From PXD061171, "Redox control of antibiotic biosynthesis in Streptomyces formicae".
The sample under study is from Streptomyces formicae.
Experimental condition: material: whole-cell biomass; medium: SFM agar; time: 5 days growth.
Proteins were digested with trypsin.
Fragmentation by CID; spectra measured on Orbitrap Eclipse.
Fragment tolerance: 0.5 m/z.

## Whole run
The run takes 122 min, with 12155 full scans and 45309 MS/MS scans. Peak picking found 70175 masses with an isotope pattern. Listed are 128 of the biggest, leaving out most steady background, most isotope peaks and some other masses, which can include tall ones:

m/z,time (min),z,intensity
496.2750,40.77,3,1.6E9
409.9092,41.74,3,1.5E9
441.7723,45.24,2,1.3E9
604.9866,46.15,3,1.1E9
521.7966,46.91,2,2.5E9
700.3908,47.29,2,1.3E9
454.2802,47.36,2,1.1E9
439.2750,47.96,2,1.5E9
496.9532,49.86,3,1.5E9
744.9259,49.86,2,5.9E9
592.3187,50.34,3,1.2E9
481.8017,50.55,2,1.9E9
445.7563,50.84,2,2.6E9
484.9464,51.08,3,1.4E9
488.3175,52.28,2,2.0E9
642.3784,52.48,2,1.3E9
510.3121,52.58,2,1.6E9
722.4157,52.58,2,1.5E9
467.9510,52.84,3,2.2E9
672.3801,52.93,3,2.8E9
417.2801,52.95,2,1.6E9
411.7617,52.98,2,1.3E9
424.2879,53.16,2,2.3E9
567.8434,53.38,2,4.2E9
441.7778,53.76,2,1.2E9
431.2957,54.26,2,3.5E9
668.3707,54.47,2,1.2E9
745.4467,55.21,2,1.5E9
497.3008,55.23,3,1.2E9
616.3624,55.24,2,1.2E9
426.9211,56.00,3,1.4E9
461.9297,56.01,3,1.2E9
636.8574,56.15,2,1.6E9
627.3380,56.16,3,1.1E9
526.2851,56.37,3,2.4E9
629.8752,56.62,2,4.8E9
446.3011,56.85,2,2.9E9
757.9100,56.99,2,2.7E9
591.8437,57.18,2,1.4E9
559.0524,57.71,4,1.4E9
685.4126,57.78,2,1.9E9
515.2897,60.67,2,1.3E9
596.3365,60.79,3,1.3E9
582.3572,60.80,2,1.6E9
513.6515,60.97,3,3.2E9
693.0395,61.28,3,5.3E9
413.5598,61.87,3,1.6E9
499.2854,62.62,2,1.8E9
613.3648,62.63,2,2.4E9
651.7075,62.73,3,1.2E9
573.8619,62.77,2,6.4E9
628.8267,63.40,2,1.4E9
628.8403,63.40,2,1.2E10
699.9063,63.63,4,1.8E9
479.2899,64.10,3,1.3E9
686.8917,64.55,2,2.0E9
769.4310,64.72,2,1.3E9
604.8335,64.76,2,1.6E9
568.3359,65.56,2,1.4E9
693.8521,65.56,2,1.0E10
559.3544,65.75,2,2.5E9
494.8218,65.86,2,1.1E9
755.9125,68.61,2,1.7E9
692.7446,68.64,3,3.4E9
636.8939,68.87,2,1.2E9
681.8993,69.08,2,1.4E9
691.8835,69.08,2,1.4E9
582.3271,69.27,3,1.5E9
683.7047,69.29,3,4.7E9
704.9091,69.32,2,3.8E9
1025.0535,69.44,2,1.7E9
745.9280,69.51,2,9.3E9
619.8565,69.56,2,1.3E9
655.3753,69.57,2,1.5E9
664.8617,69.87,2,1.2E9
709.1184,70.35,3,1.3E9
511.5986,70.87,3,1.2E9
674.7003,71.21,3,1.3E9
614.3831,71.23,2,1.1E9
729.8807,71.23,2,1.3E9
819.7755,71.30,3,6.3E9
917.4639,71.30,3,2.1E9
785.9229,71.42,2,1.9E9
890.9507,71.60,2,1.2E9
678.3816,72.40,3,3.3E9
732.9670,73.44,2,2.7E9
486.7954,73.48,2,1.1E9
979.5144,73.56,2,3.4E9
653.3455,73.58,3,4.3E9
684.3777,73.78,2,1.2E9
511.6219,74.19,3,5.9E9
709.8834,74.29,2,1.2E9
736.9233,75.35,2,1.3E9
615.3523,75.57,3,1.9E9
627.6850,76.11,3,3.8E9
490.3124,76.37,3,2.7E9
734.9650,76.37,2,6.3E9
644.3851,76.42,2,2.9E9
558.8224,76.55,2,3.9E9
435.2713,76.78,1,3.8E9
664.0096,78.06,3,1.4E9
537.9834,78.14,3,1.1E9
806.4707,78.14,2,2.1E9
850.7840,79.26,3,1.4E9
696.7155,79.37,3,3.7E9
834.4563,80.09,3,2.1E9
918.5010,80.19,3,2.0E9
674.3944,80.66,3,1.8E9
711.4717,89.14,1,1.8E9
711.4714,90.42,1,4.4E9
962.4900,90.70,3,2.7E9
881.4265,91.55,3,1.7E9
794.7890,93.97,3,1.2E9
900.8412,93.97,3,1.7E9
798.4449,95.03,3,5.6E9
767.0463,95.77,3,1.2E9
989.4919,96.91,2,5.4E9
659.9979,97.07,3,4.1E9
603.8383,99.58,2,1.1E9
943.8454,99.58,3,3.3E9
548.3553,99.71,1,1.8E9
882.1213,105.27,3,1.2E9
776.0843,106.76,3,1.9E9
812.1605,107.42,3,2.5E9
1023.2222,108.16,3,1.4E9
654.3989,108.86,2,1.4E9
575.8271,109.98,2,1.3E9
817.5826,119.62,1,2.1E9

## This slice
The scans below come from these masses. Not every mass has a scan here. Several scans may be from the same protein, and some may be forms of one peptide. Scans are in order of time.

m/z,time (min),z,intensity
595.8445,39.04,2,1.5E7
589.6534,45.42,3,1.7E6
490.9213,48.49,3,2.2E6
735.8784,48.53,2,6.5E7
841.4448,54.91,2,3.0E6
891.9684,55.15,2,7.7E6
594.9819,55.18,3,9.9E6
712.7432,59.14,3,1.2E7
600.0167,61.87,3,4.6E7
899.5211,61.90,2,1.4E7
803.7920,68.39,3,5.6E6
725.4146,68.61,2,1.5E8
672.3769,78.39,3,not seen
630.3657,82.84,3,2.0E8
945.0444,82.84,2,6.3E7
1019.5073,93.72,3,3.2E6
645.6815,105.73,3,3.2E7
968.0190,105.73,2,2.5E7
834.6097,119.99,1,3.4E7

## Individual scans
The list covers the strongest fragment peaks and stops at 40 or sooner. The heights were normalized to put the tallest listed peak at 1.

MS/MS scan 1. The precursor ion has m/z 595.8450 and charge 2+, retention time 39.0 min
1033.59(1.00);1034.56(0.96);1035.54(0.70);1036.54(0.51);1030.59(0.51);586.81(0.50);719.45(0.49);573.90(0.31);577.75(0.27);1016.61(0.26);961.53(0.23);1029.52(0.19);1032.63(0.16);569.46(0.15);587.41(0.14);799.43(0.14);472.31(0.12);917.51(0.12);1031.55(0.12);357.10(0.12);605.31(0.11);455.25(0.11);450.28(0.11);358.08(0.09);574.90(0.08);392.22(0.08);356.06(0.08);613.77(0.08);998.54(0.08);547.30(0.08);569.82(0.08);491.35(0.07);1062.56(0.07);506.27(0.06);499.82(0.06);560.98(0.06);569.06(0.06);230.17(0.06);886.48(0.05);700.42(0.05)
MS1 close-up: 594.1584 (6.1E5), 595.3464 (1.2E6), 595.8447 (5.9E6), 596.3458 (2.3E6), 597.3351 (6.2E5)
Sequence: [+304.2071]-SNVNPTVR [99%]
Protein: Putative DNA-binding protein (KY5_3491, A0A291Q9Y5)
Ions assigned: {"392.22": "b1", "455.25": "y4-NH3", "472.31": "y4", "506.27": "b2", "586.81": "parent-H2O²⁺", "605.31": "b3", "719.45": "b4", "799.43": "y7", "917.51": "b6", "998.54": "b7-H2O", "1016.61": "b7"}

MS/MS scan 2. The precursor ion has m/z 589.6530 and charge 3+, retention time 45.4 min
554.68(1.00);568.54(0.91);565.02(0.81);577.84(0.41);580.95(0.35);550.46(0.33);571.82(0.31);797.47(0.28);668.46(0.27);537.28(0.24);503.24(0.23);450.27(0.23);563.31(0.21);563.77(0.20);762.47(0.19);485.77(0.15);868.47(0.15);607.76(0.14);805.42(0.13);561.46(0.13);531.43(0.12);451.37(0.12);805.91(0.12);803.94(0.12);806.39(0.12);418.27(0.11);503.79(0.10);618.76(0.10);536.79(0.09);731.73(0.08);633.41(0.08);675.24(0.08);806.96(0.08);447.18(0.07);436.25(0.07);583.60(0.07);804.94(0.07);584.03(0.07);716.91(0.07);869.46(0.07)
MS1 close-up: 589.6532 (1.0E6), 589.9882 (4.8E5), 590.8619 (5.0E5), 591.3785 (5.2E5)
Sequence: [+304.2071]-SLQEHAEHLTAAR [99%]
Protein: Carbamoyl phosphate synthase large chain (carB, A0A291Q485)
Ions assigned: {"418.27": "y4", "450.27": "b5²⁺", "485.77": "b6²⁺", "503.24": "y9²⁺", "531.43": "y5", "550.46": "b7²⁺", "584.03": "parent-H2O³⁺", "618.76": "b8²⁺", "633.41": "b3", "668.46": "y6", "716.91": "b10-H2O²⁺", "762.47": "b4", "797.47": "y7", "868.47": "y8", "869.46": "y8 13C"}

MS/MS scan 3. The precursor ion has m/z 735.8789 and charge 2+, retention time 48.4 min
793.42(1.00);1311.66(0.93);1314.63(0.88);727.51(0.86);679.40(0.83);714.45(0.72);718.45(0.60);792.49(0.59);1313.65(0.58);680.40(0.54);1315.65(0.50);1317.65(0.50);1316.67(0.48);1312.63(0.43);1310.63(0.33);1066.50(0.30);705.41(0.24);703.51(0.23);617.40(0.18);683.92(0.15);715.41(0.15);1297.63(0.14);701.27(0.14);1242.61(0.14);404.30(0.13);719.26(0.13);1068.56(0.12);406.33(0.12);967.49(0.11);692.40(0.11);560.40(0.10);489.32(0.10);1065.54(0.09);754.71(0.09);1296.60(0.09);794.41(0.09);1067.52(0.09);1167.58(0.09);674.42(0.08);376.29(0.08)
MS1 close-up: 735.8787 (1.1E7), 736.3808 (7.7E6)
Sequence: [+304.2071]-TGTDTWTGTAR [90%]
Protein: Secreted protein (KY5_0109c, A0A291Q0V4)
Ions assigned: {"404.30": "y4", "406.33": "b1", "674.42": "y6-NH3", "679.40": "b4", "792.49": "y7", "1065.54": "y10", "1296.60": "b10"}

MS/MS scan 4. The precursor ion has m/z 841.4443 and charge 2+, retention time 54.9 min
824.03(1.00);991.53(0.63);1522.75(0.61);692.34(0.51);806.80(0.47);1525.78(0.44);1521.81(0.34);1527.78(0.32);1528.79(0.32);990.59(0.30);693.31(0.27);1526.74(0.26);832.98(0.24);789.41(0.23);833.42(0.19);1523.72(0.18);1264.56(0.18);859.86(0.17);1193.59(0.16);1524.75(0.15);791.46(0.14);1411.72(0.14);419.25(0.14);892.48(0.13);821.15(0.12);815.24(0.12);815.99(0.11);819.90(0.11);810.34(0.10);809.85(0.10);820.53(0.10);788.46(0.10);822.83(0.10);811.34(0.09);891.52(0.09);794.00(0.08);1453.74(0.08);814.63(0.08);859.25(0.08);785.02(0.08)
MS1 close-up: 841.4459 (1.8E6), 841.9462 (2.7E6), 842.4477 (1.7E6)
Sequence: [+304.2071]-NASDVGYTGLQPR [40%]
Protein: Secreted protein (KY5_0109c, A0A291Q0V4), if the peptide is right
Ions assigned: {"419.25": "b1", "692.34": "b4", "693.31": "b4 13C", "791.46": "b5", "820.53": "a6", "891.52": "y8", "990.59": "y9", "1264.56": "b10-H2O"}

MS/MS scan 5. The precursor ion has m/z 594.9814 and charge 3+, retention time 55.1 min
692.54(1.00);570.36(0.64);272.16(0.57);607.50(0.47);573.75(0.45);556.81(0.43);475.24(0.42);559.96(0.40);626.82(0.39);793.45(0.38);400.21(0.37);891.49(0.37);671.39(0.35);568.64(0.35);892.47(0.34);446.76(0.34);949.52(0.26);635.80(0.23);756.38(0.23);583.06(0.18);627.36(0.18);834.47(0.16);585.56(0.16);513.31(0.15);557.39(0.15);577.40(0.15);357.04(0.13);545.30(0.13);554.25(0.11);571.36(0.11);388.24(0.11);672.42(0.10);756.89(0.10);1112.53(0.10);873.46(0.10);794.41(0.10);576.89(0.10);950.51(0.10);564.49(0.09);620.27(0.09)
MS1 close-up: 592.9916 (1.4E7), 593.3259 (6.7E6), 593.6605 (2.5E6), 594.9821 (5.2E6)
Sequence: [+304.2071]-TNASDVGYTGLQPR [99%]
Protein: Secreted protein (KY5_0109c, A0A291Q0V4)
Ions assigned: {"272.16": "y2", "400.21": "y3", "475.24": "b7²⁺", "513.31": "y4", "556.81": "b8²⁺", "570.36": "y5", "571.36": "y5 13C", "607.50": "b9²⁺", "626.82": "b10-H2O²⁺", "635.80": "b10²⁺", "671.39": "y6", "672.42": "y6 13C", "692.54": "b11²⁺", "756.38": "b12²⁺", "793.45": "b5", "794.41": "b5 13C", "834.47": "y7", "873.46": "y8-H2O", "891.49": "y8", "949.52": "b7", "950.51": "b7 13C", "1112.53": "b8"}

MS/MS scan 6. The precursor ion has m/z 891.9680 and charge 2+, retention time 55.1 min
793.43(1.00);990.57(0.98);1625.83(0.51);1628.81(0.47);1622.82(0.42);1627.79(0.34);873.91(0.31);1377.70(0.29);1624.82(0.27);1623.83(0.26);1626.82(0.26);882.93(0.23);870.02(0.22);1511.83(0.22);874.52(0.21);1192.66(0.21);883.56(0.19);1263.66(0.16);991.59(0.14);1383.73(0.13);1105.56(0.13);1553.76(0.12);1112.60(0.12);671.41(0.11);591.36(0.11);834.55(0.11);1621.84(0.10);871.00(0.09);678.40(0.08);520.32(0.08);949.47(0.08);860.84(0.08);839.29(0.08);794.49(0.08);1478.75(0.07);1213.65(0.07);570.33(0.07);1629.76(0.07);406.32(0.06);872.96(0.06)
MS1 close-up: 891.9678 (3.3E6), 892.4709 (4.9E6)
The same neutral mass as scan 5, in a different charge state and at about the same time. The peaks in common include scan 5's b5, b7, b8, y5, y6 and y7.
Sequence: [+304.2071]-TNASDVGYTGLQPR [99%]
Protein: Secreted protein (KY5_0109c, A0A291Q0V4)
Ions assigned: {"406.32": "b1", "520.32": "b2", "570.33": "y5", "591.36": "b3", "671.41": "y6", "678.40": "b4", "793.43": "b5", "794.49": "b5 13C", "834.55": "y7", "874.52": "b6-H2O", "882.93": "parent-H2O²⁺", "949.47": "b7", "990.57": "y9", "991.59": "y9 13C", "1105.56": "y10", "1112.60": "b8", "1192.66": "y11", "1213.65": "b9", "1263.66": "y12", "1377.70": "y13", "1383.73": "b11", "1511.83": "b12"}

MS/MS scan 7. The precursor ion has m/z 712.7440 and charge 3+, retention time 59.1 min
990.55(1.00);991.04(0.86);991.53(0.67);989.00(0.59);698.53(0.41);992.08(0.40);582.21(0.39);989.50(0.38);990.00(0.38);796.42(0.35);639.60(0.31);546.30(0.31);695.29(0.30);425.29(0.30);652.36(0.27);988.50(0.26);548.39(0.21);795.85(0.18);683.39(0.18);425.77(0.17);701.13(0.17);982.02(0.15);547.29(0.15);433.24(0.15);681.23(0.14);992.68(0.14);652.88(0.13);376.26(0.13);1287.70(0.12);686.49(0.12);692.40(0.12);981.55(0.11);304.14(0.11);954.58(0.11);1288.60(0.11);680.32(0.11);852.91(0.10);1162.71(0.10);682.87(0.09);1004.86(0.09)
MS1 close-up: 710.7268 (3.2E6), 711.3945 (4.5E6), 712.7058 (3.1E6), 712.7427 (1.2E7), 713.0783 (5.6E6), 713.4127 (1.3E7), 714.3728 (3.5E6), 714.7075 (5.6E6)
Sequence: [+304.2071]-GALPETTPTDIEK[+304.2071]R [80%]
Protein: Putative DNA-binding protein (KY5_3491, A0A291Q9Y5), if the peptide is right
Ions assigned: {"304.14": "y2²⁺", "425.29": "y4²⁺", "433.24": "b2", "546.30": "b3", "582.21": "y7²⁺", "683.39": "y9²⁺", "701.13": "b11²⁺", "796.42": "y11²⁺", "852.91": "y12²⁺", "982.02": "b13²⁺", "1162.71": "y7", "1287.70": "b10", "1288.60": "b10 13C"}

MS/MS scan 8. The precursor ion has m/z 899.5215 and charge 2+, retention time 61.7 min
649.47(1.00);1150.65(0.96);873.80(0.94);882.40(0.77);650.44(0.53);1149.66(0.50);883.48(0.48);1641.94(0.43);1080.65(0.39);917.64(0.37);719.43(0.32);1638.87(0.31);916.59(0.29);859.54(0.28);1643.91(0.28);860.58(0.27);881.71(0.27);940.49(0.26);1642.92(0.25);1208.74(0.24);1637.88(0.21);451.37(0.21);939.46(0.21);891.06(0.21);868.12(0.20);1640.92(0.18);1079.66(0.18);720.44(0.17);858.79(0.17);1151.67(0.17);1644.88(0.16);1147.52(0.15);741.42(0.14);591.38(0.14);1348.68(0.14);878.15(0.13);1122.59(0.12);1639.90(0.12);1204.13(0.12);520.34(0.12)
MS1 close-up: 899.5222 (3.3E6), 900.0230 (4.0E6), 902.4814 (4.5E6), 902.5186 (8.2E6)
Sequence: [+304.2071]-SQAGAYGPLPTK[+304.2071] [99%]
Protein: Carbamoyl phosphate synthase large chain (carB, A0A291Q485)
Ions assigned: {"451.37": "y1", "520.34": "b2", "591.38": "b3", "649.47": "y3", "650.44": "y3 13C", "719.43": "b5", "720.44": "b5 13C", "859.54": "y5", "882.40": "b6", "883.48": "b6 13C", "916.59": "y6", "939.46": "b7", "1079.66": "y7", "1149.66": "b9", "1150.65": "y8", "1151.67": "y8 13C"}

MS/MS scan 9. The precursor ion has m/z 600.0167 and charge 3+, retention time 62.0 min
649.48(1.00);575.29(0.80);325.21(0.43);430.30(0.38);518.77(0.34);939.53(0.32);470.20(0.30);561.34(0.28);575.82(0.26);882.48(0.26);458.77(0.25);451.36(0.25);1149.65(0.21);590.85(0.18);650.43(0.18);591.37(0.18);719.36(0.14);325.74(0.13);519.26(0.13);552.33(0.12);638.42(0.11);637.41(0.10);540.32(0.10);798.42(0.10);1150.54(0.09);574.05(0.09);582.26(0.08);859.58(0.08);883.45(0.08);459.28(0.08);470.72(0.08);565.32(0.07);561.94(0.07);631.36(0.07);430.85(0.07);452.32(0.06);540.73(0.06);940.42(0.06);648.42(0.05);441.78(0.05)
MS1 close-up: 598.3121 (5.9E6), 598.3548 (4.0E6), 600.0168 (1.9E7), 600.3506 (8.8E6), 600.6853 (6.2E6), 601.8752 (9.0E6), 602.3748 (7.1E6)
The same neutral mass as scan 8, in a different charge state and at about the same time. Shared peaks include that scan's b3, b5, b6, b7, b9, y1, y3 and y5.
Sequence: [+304.2071]-SQAGAYGPLPTK[+304.2071] [99%]
Protein: Carbamoyl phosphate synthase large chain (carB, A0A291Q485)
Ions assigned: {"325.21": "y3²⁺", "430.30": "y5²⁺", "441.78": "b6²⁺", "451.36": "y1", "452.32": "y1 13C", "458.77": "y6²⁺", "470.20": "b7²⁺", "518.77": "b8²⁺", "540.32": "y7²⁺", "552.33": "y2", "575.29": "b9²⁺", "591.37": "b3", "648.42": "b4", "649.48": "y3", "650.43": "y3 13C", "719.36": "b5", "859.58": "y5", "882.48": "b6", "883.45": "b6 13C", "939.53": "b7", "940.42": "b7 13C", "1149.65": "b9", "1150.54": "b9 13C"}

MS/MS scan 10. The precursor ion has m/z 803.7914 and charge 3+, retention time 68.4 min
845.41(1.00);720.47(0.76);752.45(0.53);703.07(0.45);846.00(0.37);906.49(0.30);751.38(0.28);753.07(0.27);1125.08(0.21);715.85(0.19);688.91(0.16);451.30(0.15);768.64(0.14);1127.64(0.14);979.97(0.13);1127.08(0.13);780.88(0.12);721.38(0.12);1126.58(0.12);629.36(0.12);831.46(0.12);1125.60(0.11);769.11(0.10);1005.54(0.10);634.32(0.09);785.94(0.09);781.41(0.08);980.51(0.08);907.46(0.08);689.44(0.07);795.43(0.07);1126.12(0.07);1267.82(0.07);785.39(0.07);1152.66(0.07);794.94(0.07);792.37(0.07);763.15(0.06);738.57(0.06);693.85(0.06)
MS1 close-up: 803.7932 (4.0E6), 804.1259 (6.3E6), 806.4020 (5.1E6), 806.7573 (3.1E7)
Sequence: [+304.2071]-K[+304.2071]GSQFTFVGEPGDK[+304.2071] [99%]
Protein: Carbamoyl phosphate synthase large chain (carB, A0A291Q485)
Ions assigned: {"451.30": "y1", "629.36": "b6²⁺", "693.85": "b7-H2O²⁺", "703.07": "b7²⁺", "720.47": "y4", "721.38": "y4 13C", "752.45": "b8²⁺", "780.88": "b9²⁺", "831.46": "y5-H2O", "845.41": "b10²⁺", "906.49": "y6", "907.46": "y6 13C", "979.97": "b13²⁺", "1005.54": "y7", "1152.66": "y8"}

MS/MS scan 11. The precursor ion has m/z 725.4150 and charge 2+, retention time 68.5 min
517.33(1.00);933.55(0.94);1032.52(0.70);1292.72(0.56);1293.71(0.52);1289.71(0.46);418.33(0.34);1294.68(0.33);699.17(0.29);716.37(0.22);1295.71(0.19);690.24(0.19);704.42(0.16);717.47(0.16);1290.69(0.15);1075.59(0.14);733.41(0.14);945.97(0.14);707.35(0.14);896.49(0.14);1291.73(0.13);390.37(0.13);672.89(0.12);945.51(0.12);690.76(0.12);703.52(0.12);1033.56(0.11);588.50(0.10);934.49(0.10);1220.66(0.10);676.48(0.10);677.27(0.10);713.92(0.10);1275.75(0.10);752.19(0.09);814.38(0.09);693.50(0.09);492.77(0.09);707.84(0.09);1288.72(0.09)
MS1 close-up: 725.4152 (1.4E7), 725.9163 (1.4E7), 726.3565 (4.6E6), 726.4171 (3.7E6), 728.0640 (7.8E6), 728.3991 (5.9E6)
Sequence: [+304.2071]-IGLETDAASLR [99%]
Protein: Putative DNA-binding protein (KY5_3491, A0A291Q9Y5)
Ions assigned: {"390.37": "a1", "418.33": "b1", "517.33": "y5", "588.50": "b3", "717.47": "b4", "733.41": "y7", "933.55": "b6", "934.49": "b6 13C", "1032.52": "y10", "1033.56": "y10 13C", "1075.59": "b8", "1275.75": "b10"}

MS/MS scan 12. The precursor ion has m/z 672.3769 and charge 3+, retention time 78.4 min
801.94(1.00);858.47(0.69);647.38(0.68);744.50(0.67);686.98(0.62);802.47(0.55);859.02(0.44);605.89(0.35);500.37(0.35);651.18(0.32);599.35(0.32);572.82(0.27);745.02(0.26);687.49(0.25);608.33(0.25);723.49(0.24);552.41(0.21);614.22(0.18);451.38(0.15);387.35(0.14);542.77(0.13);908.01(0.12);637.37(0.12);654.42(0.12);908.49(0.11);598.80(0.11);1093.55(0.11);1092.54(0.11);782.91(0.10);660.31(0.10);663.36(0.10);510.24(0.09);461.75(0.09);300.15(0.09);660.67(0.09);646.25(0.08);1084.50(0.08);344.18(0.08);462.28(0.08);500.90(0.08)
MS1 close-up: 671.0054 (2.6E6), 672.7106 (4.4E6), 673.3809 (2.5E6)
Sequence: no reliable match

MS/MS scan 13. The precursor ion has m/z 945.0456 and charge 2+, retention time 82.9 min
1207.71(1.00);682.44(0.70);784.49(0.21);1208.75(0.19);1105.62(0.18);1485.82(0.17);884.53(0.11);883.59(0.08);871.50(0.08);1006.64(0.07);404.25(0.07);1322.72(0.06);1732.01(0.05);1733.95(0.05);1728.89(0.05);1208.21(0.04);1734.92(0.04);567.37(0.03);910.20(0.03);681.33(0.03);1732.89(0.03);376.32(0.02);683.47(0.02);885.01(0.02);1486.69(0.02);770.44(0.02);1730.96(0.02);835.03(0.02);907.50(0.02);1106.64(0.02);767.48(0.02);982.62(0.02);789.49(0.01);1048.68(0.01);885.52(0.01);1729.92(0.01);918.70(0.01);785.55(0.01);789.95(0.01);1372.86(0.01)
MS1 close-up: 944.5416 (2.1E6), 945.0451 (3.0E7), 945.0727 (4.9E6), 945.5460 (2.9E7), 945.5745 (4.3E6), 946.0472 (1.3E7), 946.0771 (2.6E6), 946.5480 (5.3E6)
Sequence: [+304.2071]-VYDPQVVPGLLQTR [99%]
Protein: Putative DNA-binding protein (KY5_3491, A0A291Q9Y5)
Ions assigned: {"376.32": "a1", "567.37": "b2", "682.44": "b3", "683.47": "b3 13C", "767.48": "y7-NH3", "784.49": "y7", "785.55": "y7 13C", "883.59": "y8", "907.50": "b5", "1006.64": "b6", "1105.62": "b7", "1106.64": "b7 13C", "1207.71": "y11", "1322.72": "y12", "1372.86": "b10", "1485.82": "y13", "1486.69": "y13 13C"}

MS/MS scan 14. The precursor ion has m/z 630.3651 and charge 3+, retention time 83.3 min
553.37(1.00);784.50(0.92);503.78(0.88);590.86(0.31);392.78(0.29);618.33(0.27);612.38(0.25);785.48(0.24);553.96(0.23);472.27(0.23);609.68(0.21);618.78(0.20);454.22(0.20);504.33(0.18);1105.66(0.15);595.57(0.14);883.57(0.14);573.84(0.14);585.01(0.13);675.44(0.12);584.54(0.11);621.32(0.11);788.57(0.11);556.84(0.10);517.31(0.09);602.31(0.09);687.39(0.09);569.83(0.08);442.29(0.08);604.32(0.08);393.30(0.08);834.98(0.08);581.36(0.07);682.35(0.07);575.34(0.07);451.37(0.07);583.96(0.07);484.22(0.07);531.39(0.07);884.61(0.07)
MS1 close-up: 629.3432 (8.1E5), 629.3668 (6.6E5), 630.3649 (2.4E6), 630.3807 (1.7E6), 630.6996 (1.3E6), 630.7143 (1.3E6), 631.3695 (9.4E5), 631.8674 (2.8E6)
The same neutral mass as scan 13, at another charge and at about the same time. The peaks in common include that scan's b3, b7, y7 and y8.
Sequence: [+304.2071]-VYDPQVVPGLLQTR [90%]
Protein: Putative DNA-binding protein (KY5_3491, A0A291Q9Y5)
Ions assigned: {"392.78": "y7²⁺", "442.29": "y8²⁺", "503.78": "b6²⁺", "517.31": "y4", "553.37": "b7²⁺", "595.57": "y11-H2O²⁺", "602.31": "b8²⁺", "604.32": "y11²⁺", "612.38": "y5-H2O", "621.32": "b9-H2O²⁺", "682.35": "b3", "687.39": "y6", "784.50": "y7", "785.48": "y7 13C", "883.57": "y8", "884.61": "y8 13C", "1105.66": "b7"}

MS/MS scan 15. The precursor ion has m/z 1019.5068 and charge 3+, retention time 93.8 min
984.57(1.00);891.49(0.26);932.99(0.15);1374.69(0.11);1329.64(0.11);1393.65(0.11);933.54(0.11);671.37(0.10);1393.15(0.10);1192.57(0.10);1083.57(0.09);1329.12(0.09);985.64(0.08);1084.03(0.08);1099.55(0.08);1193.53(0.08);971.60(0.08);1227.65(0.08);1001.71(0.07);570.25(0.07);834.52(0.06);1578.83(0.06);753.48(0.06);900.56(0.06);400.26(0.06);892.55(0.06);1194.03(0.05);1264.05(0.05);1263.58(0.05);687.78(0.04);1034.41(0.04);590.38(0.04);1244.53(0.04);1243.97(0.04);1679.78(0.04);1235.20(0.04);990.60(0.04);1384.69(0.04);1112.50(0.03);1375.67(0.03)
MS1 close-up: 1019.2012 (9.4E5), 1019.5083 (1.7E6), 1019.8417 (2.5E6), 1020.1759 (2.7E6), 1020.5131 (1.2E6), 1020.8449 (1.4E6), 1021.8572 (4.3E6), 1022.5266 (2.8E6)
Against scan 5, this peptide measures about 1273.58 Da heavier. The peaks in common include that scan's y3, y5, y6, y7 and y8. Shifted by that mass, divided by the ion's charge: that scan's b9²⁺ to 1243.97 (b20²⁺ here), b11²⁺ to 1329.64 (b22²⁺ here), b12²⁺ to 1393.65 (b23²⁺ here).
Sequence: [+304.2071]-DGIYFAQQFGFTNASDVGYTGLQPR [99%]
Protein: Secreted protein (KY5_0109c, A0A291Q0V4)
Ions assigned: {"400.26": "y3", "570.25": "y5", "590.38": "b3", "671.37": "y6", "753.48": "b4", "834.52": "y7", "891.49": "y8", "892.55": "y8 13C", "900.56": "b5", "932.99": "b14²⁺", "971.60": "b6", "990.60": "y9", "1083.57": "b17²⁺", "1099.55": "b7", "1192.57": "y11", "1193.53": "y11 13C", "1227.65": "b8", "1235.20": "b20-H2O²⁺", "1243.97": "b20²⁺", "1329.64": "b22²⁺", "1374.69": "b9", "1375.67": "b9 13C", "1393.65": "b23²⁺", "1578.83": "b11", "1679.78": "b12"}

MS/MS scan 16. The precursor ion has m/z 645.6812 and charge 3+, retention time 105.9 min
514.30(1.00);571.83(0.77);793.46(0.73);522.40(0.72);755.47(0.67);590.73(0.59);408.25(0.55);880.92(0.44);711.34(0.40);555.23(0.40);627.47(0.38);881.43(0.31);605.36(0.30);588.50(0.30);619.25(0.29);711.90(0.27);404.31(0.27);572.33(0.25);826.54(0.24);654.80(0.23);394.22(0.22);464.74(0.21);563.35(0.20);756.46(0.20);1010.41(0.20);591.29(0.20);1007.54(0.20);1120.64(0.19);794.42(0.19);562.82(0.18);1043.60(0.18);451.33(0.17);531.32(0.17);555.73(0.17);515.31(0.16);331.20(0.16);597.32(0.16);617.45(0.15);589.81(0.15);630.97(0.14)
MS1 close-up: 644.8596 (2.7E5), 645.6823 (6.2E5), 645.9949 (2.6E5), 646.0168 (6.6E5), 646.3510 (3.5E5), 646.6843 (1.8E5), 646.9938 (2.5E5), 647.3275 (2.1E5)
Sequence: [+304.2071]-WNPILDVFDAEGVR [99%]
Protein: Sugar phosphate isomerase/epimerase (J4032_13740, A0ABY3WPM4)
Ions assigned: {"331.20": "y3", "531.32": "y5", "562.82": "b7-H2O²⁺", "571.83": "b7²⁺", "605.36": "b2", "617.45": "y11²⁺", "793.46": "y7", "794.42": "y7 13C", "880.92": "b13²⁺", "1007.54": "y9", "1043.60": "b6", "1120.64": "y10"}

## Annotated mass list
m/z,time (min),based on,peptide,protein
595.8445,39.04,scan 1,[+304.2071]-SNVNPTVR,Putative DNA-binding protein (A0A291Q9Y5)
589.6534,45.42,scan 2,[+304.2071]-SLQEHAEHLTAAR,carB
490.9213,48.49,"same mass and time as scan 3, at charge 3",[+304.2071]-TGTDTWTGTAR,Secreted protein (A0A291Q0V4)
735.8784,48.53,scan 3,[+304.2071]-TGTDTWTGTAR,Secreted protein (A0A291Q0V4)
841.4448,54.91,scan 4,[+304.2071]-NASDVGYTGLQPR (only a guess),"Secreted protein (A0A291Q0V4), if the peptide is right"
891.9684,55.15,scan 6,[+304.2071]-TNASDVGYTGLQPR,Secreted protein (A0A291Q0V4)
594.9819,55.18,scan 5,[+304.2071]-TNASDVGYTGLQPR,Secreted protein (A0A291Q0V4)
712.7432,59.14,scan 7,[+304.2071]-GALPETTPTDIEK[+304.2071]R (uncertain),"Putative DNA-binding protein (A0A291Q9Y5), if the peptide is right"
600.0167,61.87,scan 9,[+304.2071]-SQAGAYGPLPTK[+304.2071],carB
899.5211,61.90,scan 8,[+304.2071]-SQAGAYGPLPTK[+304.2071],carB
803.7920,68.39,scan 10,[+304.2071]-K[+304.2071]GSQFTFVGEPGDK[+304.2071],carB
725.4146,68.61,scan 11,[+304.2071]-IGLETDAASLR,Putative DNA-binding protein (A0A291Q9Y5)
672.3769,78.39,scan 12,not assigned,-
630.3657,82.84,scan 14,[+304.2071]-VYDPQVVPGLLQTR,Putative DNA-binding protein (A0A291Q9Y5)
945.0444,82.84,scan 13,[+304.2071]-VYDPQVVPGLLQTR,Putative DNA-binding protein (A0A291Q9Y5)
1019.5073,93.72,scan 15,[+304.2071]-DGIYFAQQFGFTNASDVGYTGLQPR,Secreted protein (A0A291Q0V4)
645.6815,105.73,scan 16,[+304.2071]-WNPILDVFDAEGVR,Sugar phosphate isomerase/epimerase (A0ABY3WPM4)
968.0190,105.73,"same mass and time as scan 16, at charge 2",[+304.2071]-WNPILDVFDAEGVR,Sugar phosphate isomerase/epimerase (A0ABY3WPM4)
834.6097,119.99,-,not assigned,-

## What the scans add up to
- Scans 1, 11, 13 and 14: 3 peptides of Putative DNA-binding protein (KY5_3491, A0A291Q9Y5). These scans cover residues 3-10 and 101-125 of its 285 residues. Scan 7 may belong here too.
- Scans 2, 8, 9 and 10: 3 peptides of Carbamoyl phosphate synthase large chain (carB, A0A291Q485). These scans cover residues 410-423, 949-960 and 1089-1101 of its 1102 residues.
- Scans 3, 5, 6 and 15: 3 peptides of Secreted protein (KY5_0109c, A0A291Q0V4). These scans cover residues 67-91 and 149-159 of its 260 residues. Scan 4 may belong here too.